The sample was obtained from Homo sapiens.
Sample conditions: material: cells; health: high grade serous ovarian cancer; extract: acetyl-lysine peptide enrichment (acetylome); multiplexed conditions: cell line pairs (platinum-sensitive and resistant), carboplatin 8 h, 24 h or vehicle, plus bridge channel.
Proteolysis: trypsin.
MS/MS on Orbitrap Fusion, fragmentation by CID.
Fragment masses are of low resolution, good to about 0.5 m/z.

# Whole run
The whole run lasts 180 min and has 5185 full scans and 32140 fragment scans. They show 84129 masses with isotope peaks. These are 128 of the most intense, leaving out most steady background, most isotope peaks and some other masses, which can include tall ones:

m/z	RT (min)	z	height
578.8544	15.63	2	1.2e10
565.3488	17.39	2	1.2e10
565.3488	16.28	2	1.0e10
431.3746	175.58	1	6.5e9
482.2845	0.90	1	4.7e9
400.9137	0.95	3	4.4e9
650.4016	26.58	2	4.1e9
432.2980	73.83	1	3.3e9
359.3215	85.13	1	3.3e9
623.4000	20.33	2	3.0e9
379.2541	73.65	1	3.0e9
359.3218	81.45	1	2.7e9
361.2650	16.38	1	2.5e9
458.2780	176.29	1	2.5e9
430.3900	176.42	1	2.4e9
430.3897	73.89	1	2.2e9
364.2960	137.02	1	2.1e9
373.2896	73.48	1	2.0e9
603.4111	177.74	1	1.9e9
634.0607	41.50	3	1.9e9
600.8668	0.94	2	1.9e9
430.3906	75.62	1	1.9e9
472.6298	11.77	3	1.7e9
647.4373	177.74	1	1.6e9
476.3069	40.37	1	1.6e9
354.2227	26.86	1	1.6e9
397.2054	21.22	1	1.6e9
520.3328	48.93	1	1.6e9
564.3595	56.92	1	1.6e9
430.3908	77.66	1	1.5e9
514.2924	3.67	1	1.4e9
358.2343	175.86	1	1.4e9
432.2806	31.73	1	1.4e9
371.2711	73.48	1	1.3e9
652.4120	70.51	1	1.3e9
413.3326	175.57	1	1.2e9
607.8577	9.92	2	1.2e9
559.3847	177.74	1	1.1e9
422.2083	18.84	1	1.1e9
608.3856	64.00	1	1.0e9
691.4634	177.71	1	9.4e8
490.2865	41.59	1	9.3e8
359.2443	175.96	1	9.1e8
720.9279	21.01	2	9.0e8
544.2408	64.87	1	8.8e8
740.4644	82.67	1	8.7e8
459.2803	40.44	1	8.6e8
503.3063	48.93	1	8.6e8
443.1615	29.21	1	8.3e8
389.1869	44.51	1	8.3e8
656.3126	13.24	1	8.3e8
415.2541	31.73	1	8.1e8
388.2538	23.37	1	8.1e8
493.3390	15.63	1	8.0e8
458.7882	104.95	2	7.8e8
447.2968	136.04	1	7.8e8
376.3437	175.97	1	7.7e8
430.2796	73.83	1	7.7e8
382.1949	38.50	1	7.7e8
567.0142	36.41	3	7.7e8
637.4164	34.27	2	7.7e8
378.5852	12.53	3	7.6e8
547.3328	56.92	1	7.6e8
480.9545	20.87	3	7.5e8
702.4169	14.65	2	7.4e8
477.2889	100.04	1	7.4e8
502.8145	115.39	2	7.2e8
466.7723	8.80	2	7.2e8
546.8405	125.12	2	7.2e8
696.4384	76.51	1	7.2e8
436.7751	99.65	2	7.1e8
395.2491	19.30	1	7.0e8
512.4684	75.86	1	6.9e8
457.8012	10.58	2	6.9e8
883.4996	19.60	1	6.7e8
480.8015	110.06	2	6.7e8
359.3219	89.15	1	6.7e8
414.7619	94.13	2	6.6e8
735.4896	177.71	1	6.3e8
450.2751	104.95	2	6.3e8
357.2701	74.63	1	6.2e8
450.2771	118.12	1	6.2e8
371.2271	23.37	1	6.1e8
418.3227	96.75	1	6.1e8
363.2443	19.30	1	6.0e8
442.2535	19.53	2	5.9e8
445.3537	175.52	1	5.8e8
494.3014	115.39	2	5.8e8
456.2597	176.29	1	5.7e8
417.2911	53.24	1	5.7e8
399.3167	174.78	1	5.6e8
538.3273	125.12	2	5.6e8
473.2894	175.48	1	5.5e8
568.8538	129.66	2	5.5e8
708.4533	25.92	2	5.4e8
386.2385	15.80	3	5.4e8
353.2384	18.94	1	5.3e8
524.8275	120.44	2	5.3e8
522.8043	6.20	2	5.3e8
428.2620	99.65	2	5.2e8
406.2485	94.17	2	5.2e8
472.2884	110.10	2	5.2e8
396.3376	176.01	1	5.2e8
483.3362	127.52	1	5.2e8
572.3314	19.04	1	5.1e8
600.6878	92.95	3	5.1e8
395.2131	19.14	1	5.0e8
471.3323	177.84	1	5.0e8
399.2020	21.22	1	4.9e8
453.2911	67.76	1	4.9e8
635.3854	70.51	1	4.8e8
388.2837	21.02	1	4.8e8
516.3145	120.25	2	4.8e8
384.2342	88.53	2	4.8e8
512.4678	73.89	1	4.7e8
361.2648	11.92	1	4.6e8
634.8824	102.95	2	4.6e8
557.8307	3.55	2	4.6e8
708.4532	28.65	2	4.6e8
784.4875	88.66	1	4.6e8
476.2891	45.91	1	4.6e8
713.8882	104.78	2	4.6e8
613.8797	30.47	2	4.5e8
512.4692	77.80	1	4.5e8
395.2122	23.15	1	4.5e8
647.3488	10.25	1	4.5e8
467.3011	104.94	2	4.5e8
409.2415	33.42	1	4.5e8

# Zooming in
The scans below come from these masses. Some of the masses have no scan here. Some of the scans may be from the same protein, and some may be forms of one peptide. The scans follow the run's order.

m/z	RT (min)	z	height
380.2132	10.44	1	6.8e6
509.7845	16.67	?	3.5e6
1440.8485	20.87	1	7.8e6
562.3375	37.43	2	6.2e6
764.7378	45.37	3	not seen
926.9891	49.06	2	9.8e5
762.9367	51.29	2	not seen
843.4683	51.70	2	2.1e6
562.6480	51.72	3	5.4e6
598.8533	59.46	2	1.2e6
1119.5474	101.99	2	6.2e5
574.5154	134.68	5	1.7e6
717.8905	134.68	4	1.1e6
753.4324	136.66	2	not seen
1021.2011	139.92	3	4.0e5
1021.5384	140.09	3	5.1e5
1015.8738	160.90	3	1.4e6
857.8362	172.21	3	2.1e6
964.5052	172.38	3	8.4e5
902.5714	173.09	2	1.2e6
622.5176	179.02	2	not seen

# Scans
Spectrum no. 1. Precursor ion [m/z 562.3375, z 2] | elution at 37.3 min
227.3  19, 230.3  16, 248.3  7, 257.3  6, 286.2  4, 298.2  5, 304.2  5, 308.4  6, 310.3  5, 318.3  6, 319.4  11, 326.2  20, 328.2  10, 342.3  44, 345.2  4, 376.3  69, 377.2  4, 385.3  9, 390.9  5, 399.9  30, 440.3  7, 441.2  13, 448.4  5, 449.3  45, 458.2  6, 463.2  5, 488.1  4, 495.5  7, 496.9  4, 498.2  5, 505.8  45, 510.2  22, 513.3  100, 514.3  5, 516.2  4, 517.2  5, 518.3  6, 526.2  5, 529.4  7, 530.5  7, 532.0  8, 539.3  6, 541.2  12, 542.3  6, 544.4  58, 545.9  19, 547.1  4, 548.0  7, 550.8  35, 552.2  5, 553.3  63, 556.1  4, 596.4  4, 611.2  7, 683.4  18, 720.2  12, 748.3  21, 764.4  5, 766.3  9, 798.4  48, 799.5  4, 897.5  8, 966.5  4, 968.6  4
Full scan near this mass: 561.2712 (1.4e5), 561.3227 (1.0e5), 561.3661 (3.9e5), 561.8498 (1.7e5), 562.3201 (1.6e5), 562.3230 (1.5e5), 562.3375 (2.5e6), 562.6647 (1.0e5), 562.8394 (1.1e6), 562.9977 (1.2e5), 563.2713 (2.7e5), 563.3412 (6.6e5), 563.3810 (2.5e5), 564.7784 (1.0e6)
Call: (ac)-ALVDK(ac)HK(tmt), firm, 99%
From: C-terminal-binding protein 2 (CTBP2, P56545)
Peaks accounted for: 376.3 y1 | 513.3 y2 | 683.4 y3 | 798.4 y4 | 399.9 y4 2+ | 897.5 y5 | 449.3 y5 2+ | 505.8 y6 2+ | 326.2 b3 | 441.2 b4 | 748.3 b6 | 298.2 a3 | 553.3 parent-H2O 2+ | 377.2 y1 M+1 | 514.3 y2 M+1 | 799.5 y4 M+1

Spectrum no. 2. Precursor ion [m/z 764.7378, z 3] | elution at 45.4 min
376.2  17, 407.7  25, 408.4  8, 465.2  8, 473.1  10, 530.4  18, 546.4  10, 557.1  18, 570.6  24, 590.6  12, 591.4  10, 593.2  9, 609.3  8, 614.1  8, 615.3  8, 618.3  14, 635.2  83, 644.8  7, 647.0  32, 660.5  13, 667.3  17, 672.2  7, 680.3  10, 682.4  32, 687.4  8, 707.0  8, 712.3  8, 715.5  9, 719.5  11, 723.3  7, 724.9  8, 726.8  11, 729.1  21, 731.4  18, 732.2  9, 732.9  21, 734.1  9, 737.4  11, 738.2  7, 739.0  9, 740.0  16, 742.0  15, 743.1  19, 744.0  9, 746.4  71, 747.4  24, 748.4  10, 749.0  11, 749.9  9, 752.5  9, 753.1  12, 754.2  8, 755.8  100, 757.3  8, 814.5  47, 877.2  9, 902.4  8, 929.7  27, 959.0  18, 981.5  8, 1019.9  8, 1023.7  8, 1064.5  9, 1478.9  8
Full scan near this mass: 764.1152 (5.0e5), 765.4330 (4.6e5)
Call: (tmt)-SYLSGGAGAAGGGGADPGNK(ac)K(tmt), firm, 99%
From: Transcriptional repressor protein YY1 (YY1, P25490)
Peaks accounted for: 376.2 y1 | 546.4 y2 | 660.5 y3 | 814.5 y5 | 407.7 y5 2+ | 929.7 y6 | 465.2 y6 2+ | 615.3 y11 2+ | 593.2 b3 | 680.3 b4 | 737.4 b5 | 1064.5 b10 | 618.3 b13 2+ | 647.0 b14 2+ | 682.4 b15 2+ | 1478.9 b16 | 740.0 b16 2+ | 959.0 b20 2+ | 719.5 b5-H2O | 609.3 b13-H2O 2+

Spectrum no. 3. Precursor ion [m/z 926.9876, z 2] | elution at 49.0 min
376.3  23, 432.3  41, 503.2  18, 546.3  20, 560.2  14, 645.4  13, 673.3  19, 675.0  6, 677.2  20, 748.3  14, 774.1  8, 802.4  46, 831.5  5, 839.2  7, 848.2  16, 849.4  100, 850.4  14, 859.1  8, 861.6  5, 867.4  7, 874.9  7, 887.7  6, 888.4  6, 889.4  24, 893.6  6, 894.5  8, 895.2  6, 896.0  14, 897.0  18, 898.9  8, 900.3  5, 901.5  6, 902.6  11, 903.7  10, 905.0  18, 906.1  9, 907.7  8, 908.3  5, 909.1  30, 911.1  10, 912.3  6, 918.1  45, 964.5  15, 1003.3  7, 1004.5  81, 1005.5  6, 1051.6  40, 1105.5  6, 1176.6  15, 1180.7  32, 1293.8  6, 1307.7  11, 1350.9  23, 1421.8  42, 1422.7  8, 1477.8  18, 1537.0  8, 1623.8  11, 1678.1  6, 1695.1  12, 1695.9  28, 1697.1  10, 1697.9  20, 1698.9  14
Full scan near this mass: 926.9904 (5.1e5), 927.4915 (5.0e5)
Call: (tmt)-SDAGLESDTAMK(ac)K(tmt), firm, 99%
From: Nucleolar RNA helicase 2 (DDX21, Q9NR30)
Peaks accounted for: 376.3 y1 | 546.3 y2 | 677.2 y3 | 748.3 y4 | 849.4 y5 | 964.5 y6 | 1051.6 y7 | 1180.7 y8 | 1293.8 y9 | 1350.9 y10 | 1421.8 y11 | 1537.0 y12 | 432.3 b2 | 503.2 b3 | 560.2 b4 | 673.3 b5 | 802.4 b6 | 889.4 b7 | 1004.5 b8 | 1105.5 b9 | 1176.6 b10 | 1307.7 b11 | 1477.8 b12 | 831.5 y5-H2O | 645.4 a5 | 861.6 a7 | 918.1 parent-H2O 2+ | 850.4 y5 M+1 | 1005.5 b8 M+1 | 1422.7 y11 M+1

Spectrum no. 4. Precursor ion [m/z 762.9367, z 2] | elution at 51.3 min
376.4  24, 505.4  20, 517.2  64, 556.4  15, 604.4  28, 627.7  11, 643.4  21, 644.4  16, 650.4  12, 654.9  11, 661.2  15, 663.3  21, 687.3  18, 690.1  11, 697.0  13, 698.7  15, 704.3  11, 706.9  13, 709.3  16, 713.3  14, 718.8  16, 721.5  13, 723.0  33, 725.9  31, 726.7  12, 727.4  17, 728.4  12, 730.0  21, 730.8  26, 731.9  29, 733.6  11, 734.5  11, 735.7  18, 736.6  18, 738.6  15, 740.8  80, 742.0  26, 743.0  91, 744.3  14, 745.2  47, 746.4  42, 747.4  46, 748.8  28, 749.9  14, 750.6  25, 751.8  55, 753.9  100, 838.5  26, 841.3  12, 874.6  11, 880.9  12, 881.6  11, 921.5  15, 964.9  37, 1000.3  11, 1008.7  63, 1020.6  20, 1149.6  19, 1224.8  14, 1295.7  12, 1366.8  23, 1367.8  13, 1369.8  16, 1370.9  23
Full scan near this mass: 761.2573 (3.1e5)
Call: (tmt)-ATDK(ac)SFVEK(tmt), firm, 99%
From: Myosin-9 (MYH9, P35579) (or a close relative)
Peaks accounted for: 376.4 y1 | 505.4 y2 | 604.4 y3 | 751.8 y4 | 838.5 y5 | 1008.7 y6 | 1224.8 y8 | 517.2 b3 | 687.3 b4 | 921.5 b6 | 1020.6 b7 | 1149.6 b8 | 734.5 y4-NH3 | 753.9 parent-H2O 2+

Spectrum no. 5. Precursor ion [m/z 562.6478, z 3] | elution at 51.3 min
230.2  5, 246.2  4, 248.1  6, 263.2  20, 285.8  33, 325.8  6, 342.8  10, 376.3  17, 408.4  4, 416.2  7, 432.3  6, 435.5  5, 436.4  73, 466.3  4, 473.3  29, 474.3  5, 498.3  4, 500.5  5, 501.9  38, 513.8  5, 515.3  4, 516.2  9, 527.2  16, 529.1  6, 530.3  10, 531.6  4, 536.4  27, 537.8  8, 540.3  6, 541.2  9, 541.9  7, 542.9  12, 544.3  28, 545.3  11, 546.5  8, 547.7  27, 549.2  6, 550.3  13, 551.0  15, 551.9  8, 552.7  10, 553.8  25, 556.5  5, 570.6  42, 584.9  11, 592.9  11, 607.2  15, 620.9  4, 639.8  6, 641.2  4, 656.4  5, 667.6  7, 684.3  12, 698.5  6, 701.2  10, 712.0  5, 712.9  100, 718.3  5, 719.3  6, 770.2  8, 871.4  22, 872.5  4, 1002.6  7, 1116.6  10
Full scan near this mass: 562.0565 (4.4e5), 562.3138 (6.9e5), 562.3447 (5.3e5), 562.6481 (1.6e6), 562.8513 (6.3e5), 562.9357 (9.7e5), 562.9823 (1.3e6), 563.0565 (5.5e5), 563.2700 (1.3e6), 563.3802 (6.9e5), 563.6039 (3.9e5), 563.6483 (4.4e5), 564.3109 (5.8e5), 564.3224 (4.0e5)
Call: (tmt)-DDIQK(ac)MNPPK(tmt), firm, 99%
From: Myosin-9 (MYH9, P35579) (or a close relative)
Peaks accounted for: 376.3 y1 | 473.3 y2 | 570.6 y3 | 285.8 y3 2+ | 342.8 y4 2+ | 408.4 y5 2+ | 701.2 b4 | 871.4 b5 | 436.4 b5 2+ | 1002.6 b6 | 501.9 b6 2+ | 1116.6 b7 | 607.2 b8 2+ | 432.3 a2 | 550.3 b7-NH3 2+ or b7-H2O 2+ | 684.3 y4 or b4-NH3 | 474.3 y2 M+1 | 872.5 b5 M+1

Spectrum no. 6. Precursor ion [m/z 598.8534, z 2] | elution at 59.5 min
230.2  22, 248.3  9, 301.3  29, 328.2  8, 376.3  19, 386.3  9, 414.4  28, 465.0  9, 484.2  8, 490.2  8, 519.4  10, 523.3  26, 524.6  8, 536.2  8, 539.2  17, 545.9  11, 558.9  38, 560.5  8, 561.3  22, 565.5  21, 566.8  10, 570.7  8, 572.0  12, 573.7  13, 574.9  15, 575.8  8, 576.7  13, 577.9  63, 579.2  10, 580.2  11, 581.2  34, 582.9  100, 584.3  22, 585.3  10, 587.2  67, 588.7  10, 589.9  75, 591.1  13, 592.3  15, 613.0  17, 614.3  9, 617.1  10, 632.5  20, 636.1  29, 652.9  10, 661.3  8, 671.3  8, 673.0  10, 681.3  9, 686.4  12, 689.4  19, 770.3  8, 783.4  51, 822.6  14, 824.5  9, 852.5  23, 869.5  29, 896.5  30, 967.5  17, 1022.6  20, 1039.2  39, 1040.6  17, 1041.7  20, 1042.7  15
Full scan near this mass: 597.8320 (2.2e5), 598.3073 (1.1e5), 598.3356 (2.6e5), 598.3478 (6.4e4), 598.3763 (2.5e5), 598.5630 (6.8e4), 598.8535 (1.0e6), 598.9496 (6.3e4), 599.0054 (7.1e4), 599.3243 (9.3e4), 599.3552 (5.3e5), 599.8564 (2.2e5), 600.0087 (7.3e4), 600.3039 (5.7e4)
Call: (tmt)-AIFAGYK(ac)R, firm, 99%
From: Large ribosomal subunit protein eL33 (RPL35A, P18077)
Peaks accounted for: 565.5 y4 | 783.4 y6 | 896.5 y7 | 301.3 b1 | 414.4 b2 | 561.3 b3 | 632.5 b4 | 689.4 b5 | 852.5 b6 | 1022.6 b7 | 328.2 y2-NH3 | 490.2 y3-H2O | 386.3 a2 | 661.3 a5 | 589.9 parent-H2O 2+

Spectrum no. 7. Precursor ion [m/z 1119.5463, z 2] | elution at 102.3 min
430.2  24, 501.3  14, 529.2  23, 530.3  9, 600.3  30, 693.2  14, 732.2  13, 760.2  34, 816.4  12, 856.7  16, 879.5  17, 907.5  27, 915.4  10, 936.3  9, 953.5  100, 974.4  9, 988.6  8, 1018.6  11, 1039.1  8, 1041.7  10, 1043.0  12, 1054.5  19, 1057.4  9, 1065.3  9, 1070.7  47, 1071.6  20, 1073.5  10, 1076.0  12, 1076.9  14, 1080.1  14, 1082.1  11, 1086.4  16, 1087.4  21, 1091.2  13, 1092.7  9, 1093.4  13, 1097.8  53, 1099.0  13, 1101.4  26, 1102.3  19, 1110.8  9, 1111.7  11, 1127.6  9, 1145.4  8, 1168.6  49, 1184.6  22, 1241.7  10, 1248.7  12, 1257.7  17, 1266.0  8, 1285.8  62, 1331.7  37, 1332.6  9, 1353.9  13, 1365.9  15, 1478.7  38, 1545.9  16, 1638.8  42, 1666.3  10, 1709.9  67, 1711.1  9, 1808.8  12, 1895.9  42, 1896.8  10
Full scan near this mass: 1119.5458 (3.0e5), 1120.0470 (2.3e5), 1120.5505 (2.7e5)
Call: (tmt)-LSVAC(cam)FYGGTPYGGQFER, firm, 99%
From: Nucleolar RNA helicase 2 (DDX21, Q9NR30)
Peaks accounted for: 693.2 y6 | 953.5 y8 | 1054.5 y9 | 1111.7 y10 | 1168.6 y11 | 1331.7 y12 | 1478.7 y13 | 1638.8 y14 | 1709.9 y15 | 1808.8 y16 | 1895.9 y17 | 430.2 b2 | 529.2 b3 | 600.3 b4 | 760.2 b5 | 907.5 b6 | 1070.7 b7 | 1127.6 b8 | 1184.6 b9 | 1285.8 b10 | 1545.9 b12 | 936.3 y8-NH3 | 501.3 a3 | 879.5 a6 | 1257.7 a10 | 1110.8 parent-H2O 2+ | 530.3 b3 M+1 | 1071.6 b7 M+1 | 1332.6 y12 M+1 | 1896.8 y17 M+1

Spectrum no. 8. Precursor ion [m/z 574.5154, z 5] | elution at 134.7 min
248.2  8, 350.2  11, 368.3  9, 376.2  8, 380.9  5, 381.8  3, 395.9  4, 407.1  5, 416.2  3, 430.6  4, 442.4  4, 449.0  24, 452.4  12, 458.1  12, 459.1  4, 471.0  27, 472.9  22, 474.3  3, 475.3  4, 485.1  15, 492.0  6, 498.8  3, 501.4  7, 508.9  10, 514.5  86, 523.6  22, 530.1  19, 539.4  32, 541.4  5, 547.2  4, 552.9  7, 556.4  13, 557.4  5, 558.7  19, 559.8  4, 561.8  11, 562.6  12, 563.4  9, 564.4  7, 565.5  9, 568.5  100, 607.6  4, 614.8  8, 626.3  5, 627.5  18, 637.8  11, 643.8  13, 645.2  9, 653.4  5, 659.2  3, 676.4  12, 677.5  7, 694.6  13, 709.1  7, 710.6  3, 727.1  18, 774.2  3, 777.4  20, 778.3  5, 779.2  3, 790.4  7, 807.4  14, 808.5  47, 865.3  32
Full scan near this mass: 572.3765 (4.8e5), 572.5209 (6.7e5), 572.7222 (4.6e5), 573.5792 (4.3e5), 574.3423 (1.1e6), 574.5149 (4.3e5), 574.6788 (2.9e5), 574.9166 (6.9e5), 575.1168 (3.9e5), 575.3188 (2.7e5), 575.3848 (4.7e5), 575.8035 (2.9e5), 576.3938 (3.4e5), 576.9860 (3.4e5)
Call: (tmt)-EERTFHIFYYLLSGAGEHLK(tmt), firm, 99%
From: Myosin-9 (MYH9, P35579)
Peaks accounted for: 376.2 y1 | 471.0 y7 2+ | 514.5 y8 2+ | 627.5 y10 2+ | 790.4 y12 2+ | 727.1 b9 2+ | 808.5 b10 2+ | 539.4 b10 3+ | 865.3 b11 2+

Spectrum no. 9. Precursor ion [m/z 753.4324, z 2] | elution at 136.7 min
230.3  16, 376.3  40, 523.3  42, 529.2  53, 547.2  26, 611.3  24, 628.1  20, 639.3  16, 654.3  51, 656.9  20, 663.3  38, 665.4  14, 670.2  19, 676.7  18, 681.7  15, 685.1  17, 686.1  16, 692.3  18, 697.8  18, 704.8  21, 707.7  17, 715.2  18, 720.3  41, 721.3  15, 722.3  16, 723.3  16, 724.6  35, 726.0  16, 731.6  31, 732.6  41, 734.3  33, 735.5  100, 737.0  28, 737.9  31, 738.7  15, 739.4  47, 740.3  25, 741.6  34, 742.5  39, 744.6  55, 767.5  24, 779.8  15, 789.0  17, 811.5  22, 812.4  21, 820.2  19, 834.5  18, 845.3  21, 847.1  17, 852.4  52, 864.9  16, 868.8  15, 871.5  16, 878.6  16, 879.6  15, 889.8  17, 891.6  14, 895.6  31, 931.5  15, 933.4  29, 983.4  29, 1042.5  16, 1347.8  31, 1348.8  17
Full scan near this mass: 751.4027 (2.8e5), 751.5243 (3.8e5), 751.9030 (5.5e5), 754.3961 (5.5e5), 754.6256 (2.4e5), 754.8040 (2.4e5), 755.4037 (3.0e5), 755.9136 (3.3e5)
Call: (tmt)-SFFQIMFK(tmt), firm, 99%
From: RNA 3'-terminal phosphate cyclase-like protein (RCL1, Q9Y2P8)
Peaks accounted for: 376.3 y1 | 523.3 y2 | 654.3 y3 | 767.5 y4 | 895.6 y5 | 1042.5 y6 | 611.3 b3 | 739.4 b4 | 852.4 b5 | 983.4 b6 | 722.3 b4-NH3 | 834.5 b5-H2O | 744.6 parent-H2O 2+ | 740.3 b4 M+1

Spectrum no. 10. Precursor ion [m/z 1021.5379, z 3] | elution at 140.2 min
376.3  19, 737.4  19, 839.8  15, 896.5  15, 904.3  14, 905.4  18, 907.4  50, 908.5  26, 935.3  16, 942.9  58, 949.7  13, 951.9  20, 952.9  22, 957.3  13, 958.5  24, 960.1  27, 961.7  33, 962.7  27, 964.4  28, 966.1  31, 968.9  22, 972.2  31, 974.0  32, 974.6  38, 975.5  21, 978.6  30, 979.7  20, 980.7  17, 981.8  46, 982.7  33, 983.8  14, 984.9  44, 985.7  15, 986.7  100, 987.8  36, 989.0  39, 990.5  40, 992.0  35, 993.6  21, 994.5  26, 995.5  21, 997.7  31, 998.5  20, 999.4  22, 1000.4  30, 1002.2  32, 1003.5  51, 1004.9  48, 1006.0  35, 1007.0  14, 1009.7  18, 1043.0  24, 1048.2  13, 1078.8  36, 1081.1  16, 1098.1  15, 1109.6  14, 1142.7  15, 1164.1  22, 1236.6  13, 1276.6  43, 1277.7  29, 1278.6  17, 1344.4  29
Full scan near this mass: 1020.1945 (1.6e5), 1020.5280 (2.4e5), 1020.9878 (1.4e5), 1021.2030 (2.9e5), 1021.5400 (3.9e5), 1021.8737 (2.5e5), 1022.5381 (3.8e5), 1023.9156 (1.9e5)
Call: (tmt)-TVDGMQQEGTPYTGILYAGIM(ox)LTK(tmt) via the M+1 peak, tentative, 40%; alternatively (tmt)-TVDGMQ(deam)QEGTPYTGILYAGIM(ox)LTK(tmt), speculative, 10%; alternatively (tmt)-TVDGMQQ(deam)EGTPYTGILYAGIM(ox)LTK(tmt), speculative, 10%
From: Trifunctional purine biosynthetic protein adenosine-3 (GART, P22102), if the peptide is right
Peaks accounted for (first sequence): 376.3 y1 | 737.4 y4 | 907.4 y6 | 978.6 y7 | 1276.6 b10 | 904.3 b15 2+ | 1043.0 b17 2+ | 1236.6 b21 2+ or y9-H2O | 908.5 y6 M+1 | 979.7 y7 M+1 | 1277.7 b10 M+1

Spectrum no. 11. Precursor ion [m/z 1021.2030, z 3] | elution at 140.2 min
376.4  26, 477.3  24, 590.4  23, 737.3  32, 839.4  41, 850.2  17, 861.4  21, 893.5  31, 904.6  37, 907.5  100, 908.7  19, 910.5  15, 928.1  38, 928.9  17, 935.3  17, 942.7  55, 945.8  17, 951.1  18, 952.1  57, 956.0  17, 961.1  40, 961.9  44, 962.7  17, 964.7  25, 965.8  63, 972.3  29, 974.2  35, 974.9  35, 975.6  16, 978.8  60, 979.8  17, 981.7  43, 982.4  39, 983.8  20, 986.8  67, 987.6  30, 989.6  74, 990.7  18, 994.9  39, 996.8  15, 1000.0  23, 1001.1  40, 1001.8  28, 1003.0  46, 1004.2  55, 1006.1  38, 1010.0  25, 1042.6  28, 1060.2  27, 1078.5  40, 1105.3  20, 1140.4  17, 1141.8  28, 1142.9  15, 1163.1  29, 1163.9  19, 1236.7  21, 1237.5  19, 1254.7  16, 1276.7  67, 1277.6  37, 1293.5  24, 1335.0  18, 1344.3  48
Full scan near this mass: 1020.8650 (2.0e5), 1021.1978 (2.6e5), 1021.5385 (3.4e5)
Call: (tmt)-TVDGMQQEGTPYTGILYAGIM(ox)LTK(tmt), firm, 99%
From: Trifunctional purine biosynthetic protein adenosine-3 (GART, P22102)
Peaks accounted for: 376.4 y1 | 477.3 y2 | 590.4 y3 | 737.3 y4 | 907.5 y6 | 978.8 y7 | 1141.8 y8 | 1254.7 y9 | 893.5 y14 2+ | 861.4 b6 | 989.6 b7 | 1276.7 b10 | 904.6 b15 2+ | 961.1 b16 2+ | 1042.6 b17 2+ | 1078.5 b18 2+ | 1163.1 b20 2+ | 1293.5 b22 2+ | 935.3 y15-H2O 2+ | 952.1 b16-H2O 2+ | 1236.7 b21 2+ or y9-H2O | 908.7 y6 M+1 | 979.8 y7 M+1 | 990.7 b7 M+1 | 1142.9 y8 M+1 | 1277.6 b10 M+1

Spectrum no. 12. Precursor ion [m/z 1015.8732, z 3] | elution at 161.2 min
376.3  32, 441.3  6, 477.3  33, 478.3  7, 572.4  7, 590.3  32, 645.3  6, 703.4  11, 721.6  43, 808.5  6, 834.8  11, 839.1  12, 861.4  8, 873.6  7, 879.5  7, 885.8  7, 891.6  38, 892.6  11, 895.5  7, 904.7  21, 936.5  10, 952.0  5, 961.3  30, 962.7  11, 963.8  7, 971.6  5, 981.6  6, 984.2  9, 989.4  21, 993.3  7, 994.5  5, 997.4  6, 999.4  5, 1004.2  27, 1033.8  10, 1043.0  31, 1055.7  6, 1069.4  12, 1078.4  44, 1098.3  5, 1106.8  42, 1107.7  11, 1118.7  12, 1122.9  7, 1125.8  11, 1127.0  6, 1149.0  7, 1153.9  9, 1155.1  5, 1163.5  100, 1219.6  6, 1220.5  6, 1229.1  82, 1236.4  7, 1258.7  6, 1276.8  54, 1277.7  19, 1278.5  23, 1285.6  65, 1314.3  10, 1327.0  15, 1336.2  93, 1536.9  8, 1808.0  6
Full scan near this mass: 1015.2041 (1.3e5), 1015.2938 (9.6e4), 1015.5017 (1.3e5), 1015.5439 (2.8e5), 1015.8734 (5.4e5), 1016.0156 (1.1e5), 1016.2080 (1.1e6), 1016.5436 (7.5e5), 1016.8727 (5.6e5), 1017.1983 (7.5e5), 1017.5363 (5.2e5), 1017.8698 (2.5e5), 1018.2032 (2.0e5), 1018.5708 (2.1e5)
Compared with scan 11, this peptide measures about 15.99 Da lighter. Recurring here: that scan's b15 2+, b16 2+, b17 2+, b18 2+, b20 2+, y1, y2 and y3. Moved by the same mass, divided by the ion's charge: scan 11's b22 2+ to 1285.6, y4 to 721.6, y6 to 891.6, y7 to 962.7, y8 to 1125.8.
Call: (tmt)-TVDGMQQEGTPYTGILYAGIMLTK(tmt), firm, 99%
From: Trifunctional purine biosynthetic protein adenosine-3 (GART, P22102)
Peaks accounted for: 376.3 y1 | 477.3 y2 | 590.3 y3 | 721.6 y4 | 834.8 y5 | 891.6 y6 | 962.7 y7 | 1125.8 y8 | 885.8 y14 2+ | 936.5 y15 2+ | 861.4 b6 | 989.4 b7 | 1118.7 b8 | 1276.8 b10 | 1536.9 b12 | 1808.0 b15 | 904.7 b15 2+ | 961.3 b16 2+ | 1043.0 b17 2+ | 1078.4 b18 2+ | 1106.8 b19 2+ | 1163.5 b20 2+ | 1229.1 b21 2+ | 1285.6 b22 2+ | 572.4 y3-H2O | 703.4 y4-H2O | 873.6 y6-H2O | 971.6 b7-H2O | 1258.7 b10-H2O | 839.1 b14-H2O 2+ | 895.5 b15-H2O 2+ | 952.0 b16-H2O 2+ | 1033.8 b17-H2O 2+ | 1219.6 b21-H2O 2+ | 1327.0 b23-H2O 2+ | 478.3 y2 M+1 | 892.6 y6 M+1 | 963.8 y7 M+1 | 1277.7 b10 M+1

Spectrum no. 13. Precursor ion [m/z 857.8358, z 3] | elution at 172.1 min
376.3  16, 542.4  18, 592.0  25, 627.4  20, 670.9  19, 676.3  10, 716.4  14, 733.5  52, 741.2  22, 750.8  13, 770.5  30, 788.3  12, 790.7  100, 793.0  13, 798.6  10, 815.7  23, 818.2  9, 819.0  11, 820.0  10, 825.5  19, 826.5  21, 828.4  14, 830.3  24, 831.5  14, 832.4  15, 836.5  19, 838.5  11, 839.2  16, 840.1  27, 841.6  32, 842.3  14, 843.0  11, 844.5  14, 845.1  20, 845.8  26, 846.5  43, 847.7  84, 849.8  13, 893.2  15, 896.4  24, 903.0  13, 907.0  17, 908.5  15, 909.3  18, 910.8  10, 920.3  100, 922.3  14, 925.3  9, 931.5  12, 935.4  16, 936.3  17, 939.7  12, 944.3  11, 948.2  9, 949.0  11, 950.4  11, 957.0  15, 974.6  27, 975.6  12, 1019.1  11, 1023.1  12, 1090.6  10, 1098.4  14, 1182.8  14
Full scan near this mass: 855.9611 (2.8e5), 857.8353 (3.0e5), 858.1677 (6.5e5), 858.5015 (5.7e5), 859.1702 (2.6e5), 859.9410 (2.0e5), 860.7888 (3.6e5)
Call: (tmt)-IFPAALQLVASGTVQLGENGK(tmt), good, 90%
From: Trifunctional purine biosynthetic protein adenosine-3 (GART, P22102)
Peaks accounted for: 376.3 y1 | 676.3 y4 | 733.5 y5 | 846.5 y6 | 974.6 y7 | 922.3 y16 2+ | 1182.8 b9 | 627.4 b10 2+ | 670.9 b11 2+ | 920.3 b16 2+ | 790.7 b14-H2O 2+ | 975.6 y7 M+1

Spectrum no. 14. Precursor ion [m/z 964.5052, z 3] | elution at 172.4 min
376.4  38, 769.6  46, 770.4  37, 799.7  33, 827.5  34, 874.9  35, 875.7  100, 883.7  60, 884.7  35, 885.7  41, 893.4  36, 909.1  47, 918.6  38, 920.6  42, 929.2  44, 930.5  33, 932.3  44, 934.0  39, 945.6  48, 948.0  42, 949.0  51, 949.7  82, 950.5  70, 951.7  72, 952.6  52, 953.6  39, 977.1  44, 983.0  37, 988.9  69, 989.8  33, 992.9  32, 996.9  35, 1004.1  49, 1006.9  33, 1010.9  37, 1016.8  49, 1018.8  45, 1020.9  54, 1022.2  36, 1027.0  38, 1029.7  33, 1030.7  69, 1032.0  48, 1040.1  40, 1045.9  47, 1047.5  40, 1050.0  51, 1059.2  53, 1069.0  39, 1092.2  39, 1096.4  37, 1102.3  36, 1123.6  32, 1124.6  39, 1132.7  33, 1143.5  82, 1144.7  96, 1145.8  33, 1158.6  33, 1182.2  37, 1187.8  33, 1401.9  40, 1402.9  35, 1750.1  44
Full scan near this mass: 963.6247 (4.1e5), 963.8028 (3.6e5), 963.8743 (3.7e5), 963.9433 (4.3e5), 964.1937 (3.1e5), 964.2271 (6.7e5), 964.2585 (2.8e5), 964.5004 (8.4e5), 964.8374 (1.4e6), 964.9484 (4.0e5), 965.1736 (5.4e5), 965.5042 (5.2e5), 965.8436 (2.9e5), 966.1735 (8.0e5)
Call: (tmt)-LSPIENFLPLHYDYLQFAYYR, good, 90%
From: Prolyl 3-hydroxylase 2 (P3H2, Q8IVL5)
Peaks accounted for: 1123.6 y8 | 1401.9 y10 | 874.9 y13 2+ | 769.6 b5 | 883.7 b6 | 1030.7 b7 | 827.5 b12 2+ | 884.7 b6 M+1 | 1402.9 y10 M+1

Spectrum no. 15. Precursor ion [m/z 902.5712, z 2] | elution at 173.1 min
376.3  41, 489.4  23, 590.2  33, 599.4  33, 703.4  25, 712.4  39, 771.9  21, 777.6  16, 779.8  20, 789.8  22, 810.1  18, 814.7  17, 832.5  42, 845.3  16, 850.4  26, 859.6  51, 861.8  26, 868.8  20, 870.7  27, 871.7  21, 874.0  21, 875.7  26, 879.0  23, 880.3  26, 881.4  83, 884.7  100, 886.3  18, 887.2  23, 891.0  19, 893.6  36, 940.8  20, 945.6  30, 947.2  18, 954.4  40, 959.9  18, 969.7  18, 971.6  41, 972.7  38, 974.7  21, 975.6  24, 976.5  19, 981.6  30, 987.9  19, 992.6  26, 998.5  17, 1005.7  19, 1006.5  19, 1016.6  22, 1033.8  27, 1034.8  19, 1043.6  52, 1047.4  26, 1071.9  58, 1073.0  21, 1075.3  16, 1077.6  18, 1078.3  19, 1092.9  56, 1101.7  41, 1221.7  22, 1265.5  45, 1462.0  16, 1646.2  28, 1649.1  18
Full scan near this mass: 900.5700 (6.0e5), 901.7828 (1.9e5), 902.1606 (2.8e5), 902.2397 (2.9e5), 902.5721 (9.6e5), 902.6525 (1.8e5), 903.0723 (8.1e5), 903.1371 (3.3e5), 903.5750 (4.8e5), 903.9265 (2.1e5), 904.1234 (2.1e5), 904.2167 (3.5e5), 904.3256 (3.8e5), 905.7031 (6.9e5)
Call: (tmt)-LQQIFIELTLK(tmt), tentative, 50%; alternatively (tmt)-LQQLFIELTLK(tmt), tentative, 50%
I/L variants: identical fragment masses.
From: Unconventional myosin-Ic (MYO1C, O00159) (or a close relative)
Peaks accounted for (first sequence): 376.3 y1 | 489.4 y2 | 703.4 y4 | 832.5 y5 | 945.6 y6 | 1092.9 y7 | 1462.0 y10 | 599.4 b3 | 712.4 b4 | 859.6 b5 | 1101.7 b7 | 893.6 parent-H2O 2+

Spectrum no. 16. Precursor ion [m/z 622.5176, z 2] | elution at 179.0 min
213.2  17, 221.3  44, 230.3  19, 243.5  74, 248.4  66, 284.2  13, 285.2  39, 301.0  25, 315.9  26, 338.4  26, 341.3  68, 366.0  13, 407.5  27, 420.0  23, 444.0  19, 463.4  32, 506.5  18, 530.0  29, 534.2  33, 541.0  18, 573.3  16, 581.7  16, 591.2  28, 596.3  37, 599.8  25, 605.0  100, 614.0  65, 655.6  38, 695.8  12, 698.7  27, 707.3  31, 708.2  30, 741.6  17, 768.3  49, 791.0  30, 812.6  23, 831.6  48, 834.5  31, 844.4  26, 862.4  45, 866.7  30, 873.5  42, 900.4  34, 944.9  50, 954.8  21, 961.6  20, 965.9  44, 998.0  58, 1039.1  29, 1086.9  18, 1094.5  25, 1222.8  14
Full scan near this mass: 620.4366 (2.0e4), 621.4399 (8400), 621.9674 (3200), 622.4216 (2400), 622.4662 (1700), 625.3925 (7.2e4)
Call: not identified

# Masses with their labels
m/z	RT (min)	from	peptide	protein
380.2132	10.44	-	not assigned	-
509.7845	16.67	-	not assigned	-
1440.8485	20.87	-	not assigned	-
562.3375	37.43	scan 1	(ac)-ALVDK(ac)HK(tmt)	CTBP2
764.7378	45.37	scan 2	(tmt)-SYLSGGAGAAGGGGADPGNK(ac)K(tmt)	YY1
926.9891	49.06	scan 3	(tmt)-SDAGLESDTAMK(ac)K(tmt)	DDX21
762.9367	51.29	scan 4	(tmt)-ATDK(ac)SFVEK(tmt)	MYH9 (or a close relative)
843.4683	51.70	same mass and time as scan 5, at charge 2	(tmt)-DDIQK(ac)MNPPK(tmt)	MYH9 (or a close relative)
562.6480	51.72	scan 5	(tmt)-DDIQK(ac)MNPPK(tmt)	MYH9 (or a close relative)
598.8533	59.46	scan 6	(tmt)-AIFAGYK(ac)R	RPL35A
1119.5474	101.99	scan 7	(tmt)-LSVAC(cam)FYGGTPYGGQFER	DDX21
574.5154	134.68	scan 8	(tmt)-EERTFHIFYYLLSGAGEHLK(tmt)	MYH9
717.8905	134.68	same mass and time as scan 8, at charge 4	(tmt)-EERTFHIFYYLLSGAGEHLK(tmt)	MYH9
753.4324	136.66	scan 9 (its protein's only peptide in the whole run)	(tmt)-SFFQIMFK(tmt)	RCL1 (rests on one peptide)
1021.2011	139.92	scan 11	(tmt)-TVDGMQQEGTPYTGILYAGIM(ox)LTK(tmt)	GART
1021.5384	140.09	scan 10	(tmt)-TVDGMQQEGTPYTGILYAGIM(ox)LTK(tmt) via the M+1 peak (only a guess)	GART, if the peptide is right
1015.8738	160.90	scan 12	(tmt)-TVDGMQQEGTPYTGILYAGIMLTK(tmt)	GART
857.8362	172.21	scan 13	(tmt)-IFPAALQLVASGTVQLGENGK(tmt)	GART
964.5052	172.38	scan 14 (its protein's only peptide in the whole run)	(tmt)-LSPIENFLPLHYDYLQFAYYR	P3H2 (rests on one peptide)
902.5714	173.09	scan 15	(tmt)-LQQIFIELTLK(tmt) (I or L uncertain)	MYO1C (or a close relative)
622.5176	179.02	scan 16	not assigned	-

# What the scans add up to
- Scans 3 and 7: 2 peptides of Nucleolar RNA helicase 2 (DDX21, Q9NR30). These scans cover residues 7-19 and 287-304 of its 783 residues.
- Scans 4, 5 and 8: 3 peptides of Myosin-9 (MYH9, P35579). These scans cover residues 70-79, 270-289 and 537-545 of its 1960 residues. 2 of the peptides could also come from a close relative.
- Scans 11, 12 and 13: 2 peptides of Trifunctional purine biosynthetic protein adenosine-3 (GART, P22102). These scans cover residues 258-281 and 983-1003 of its 1010 residues. Scan 10 may belong here too.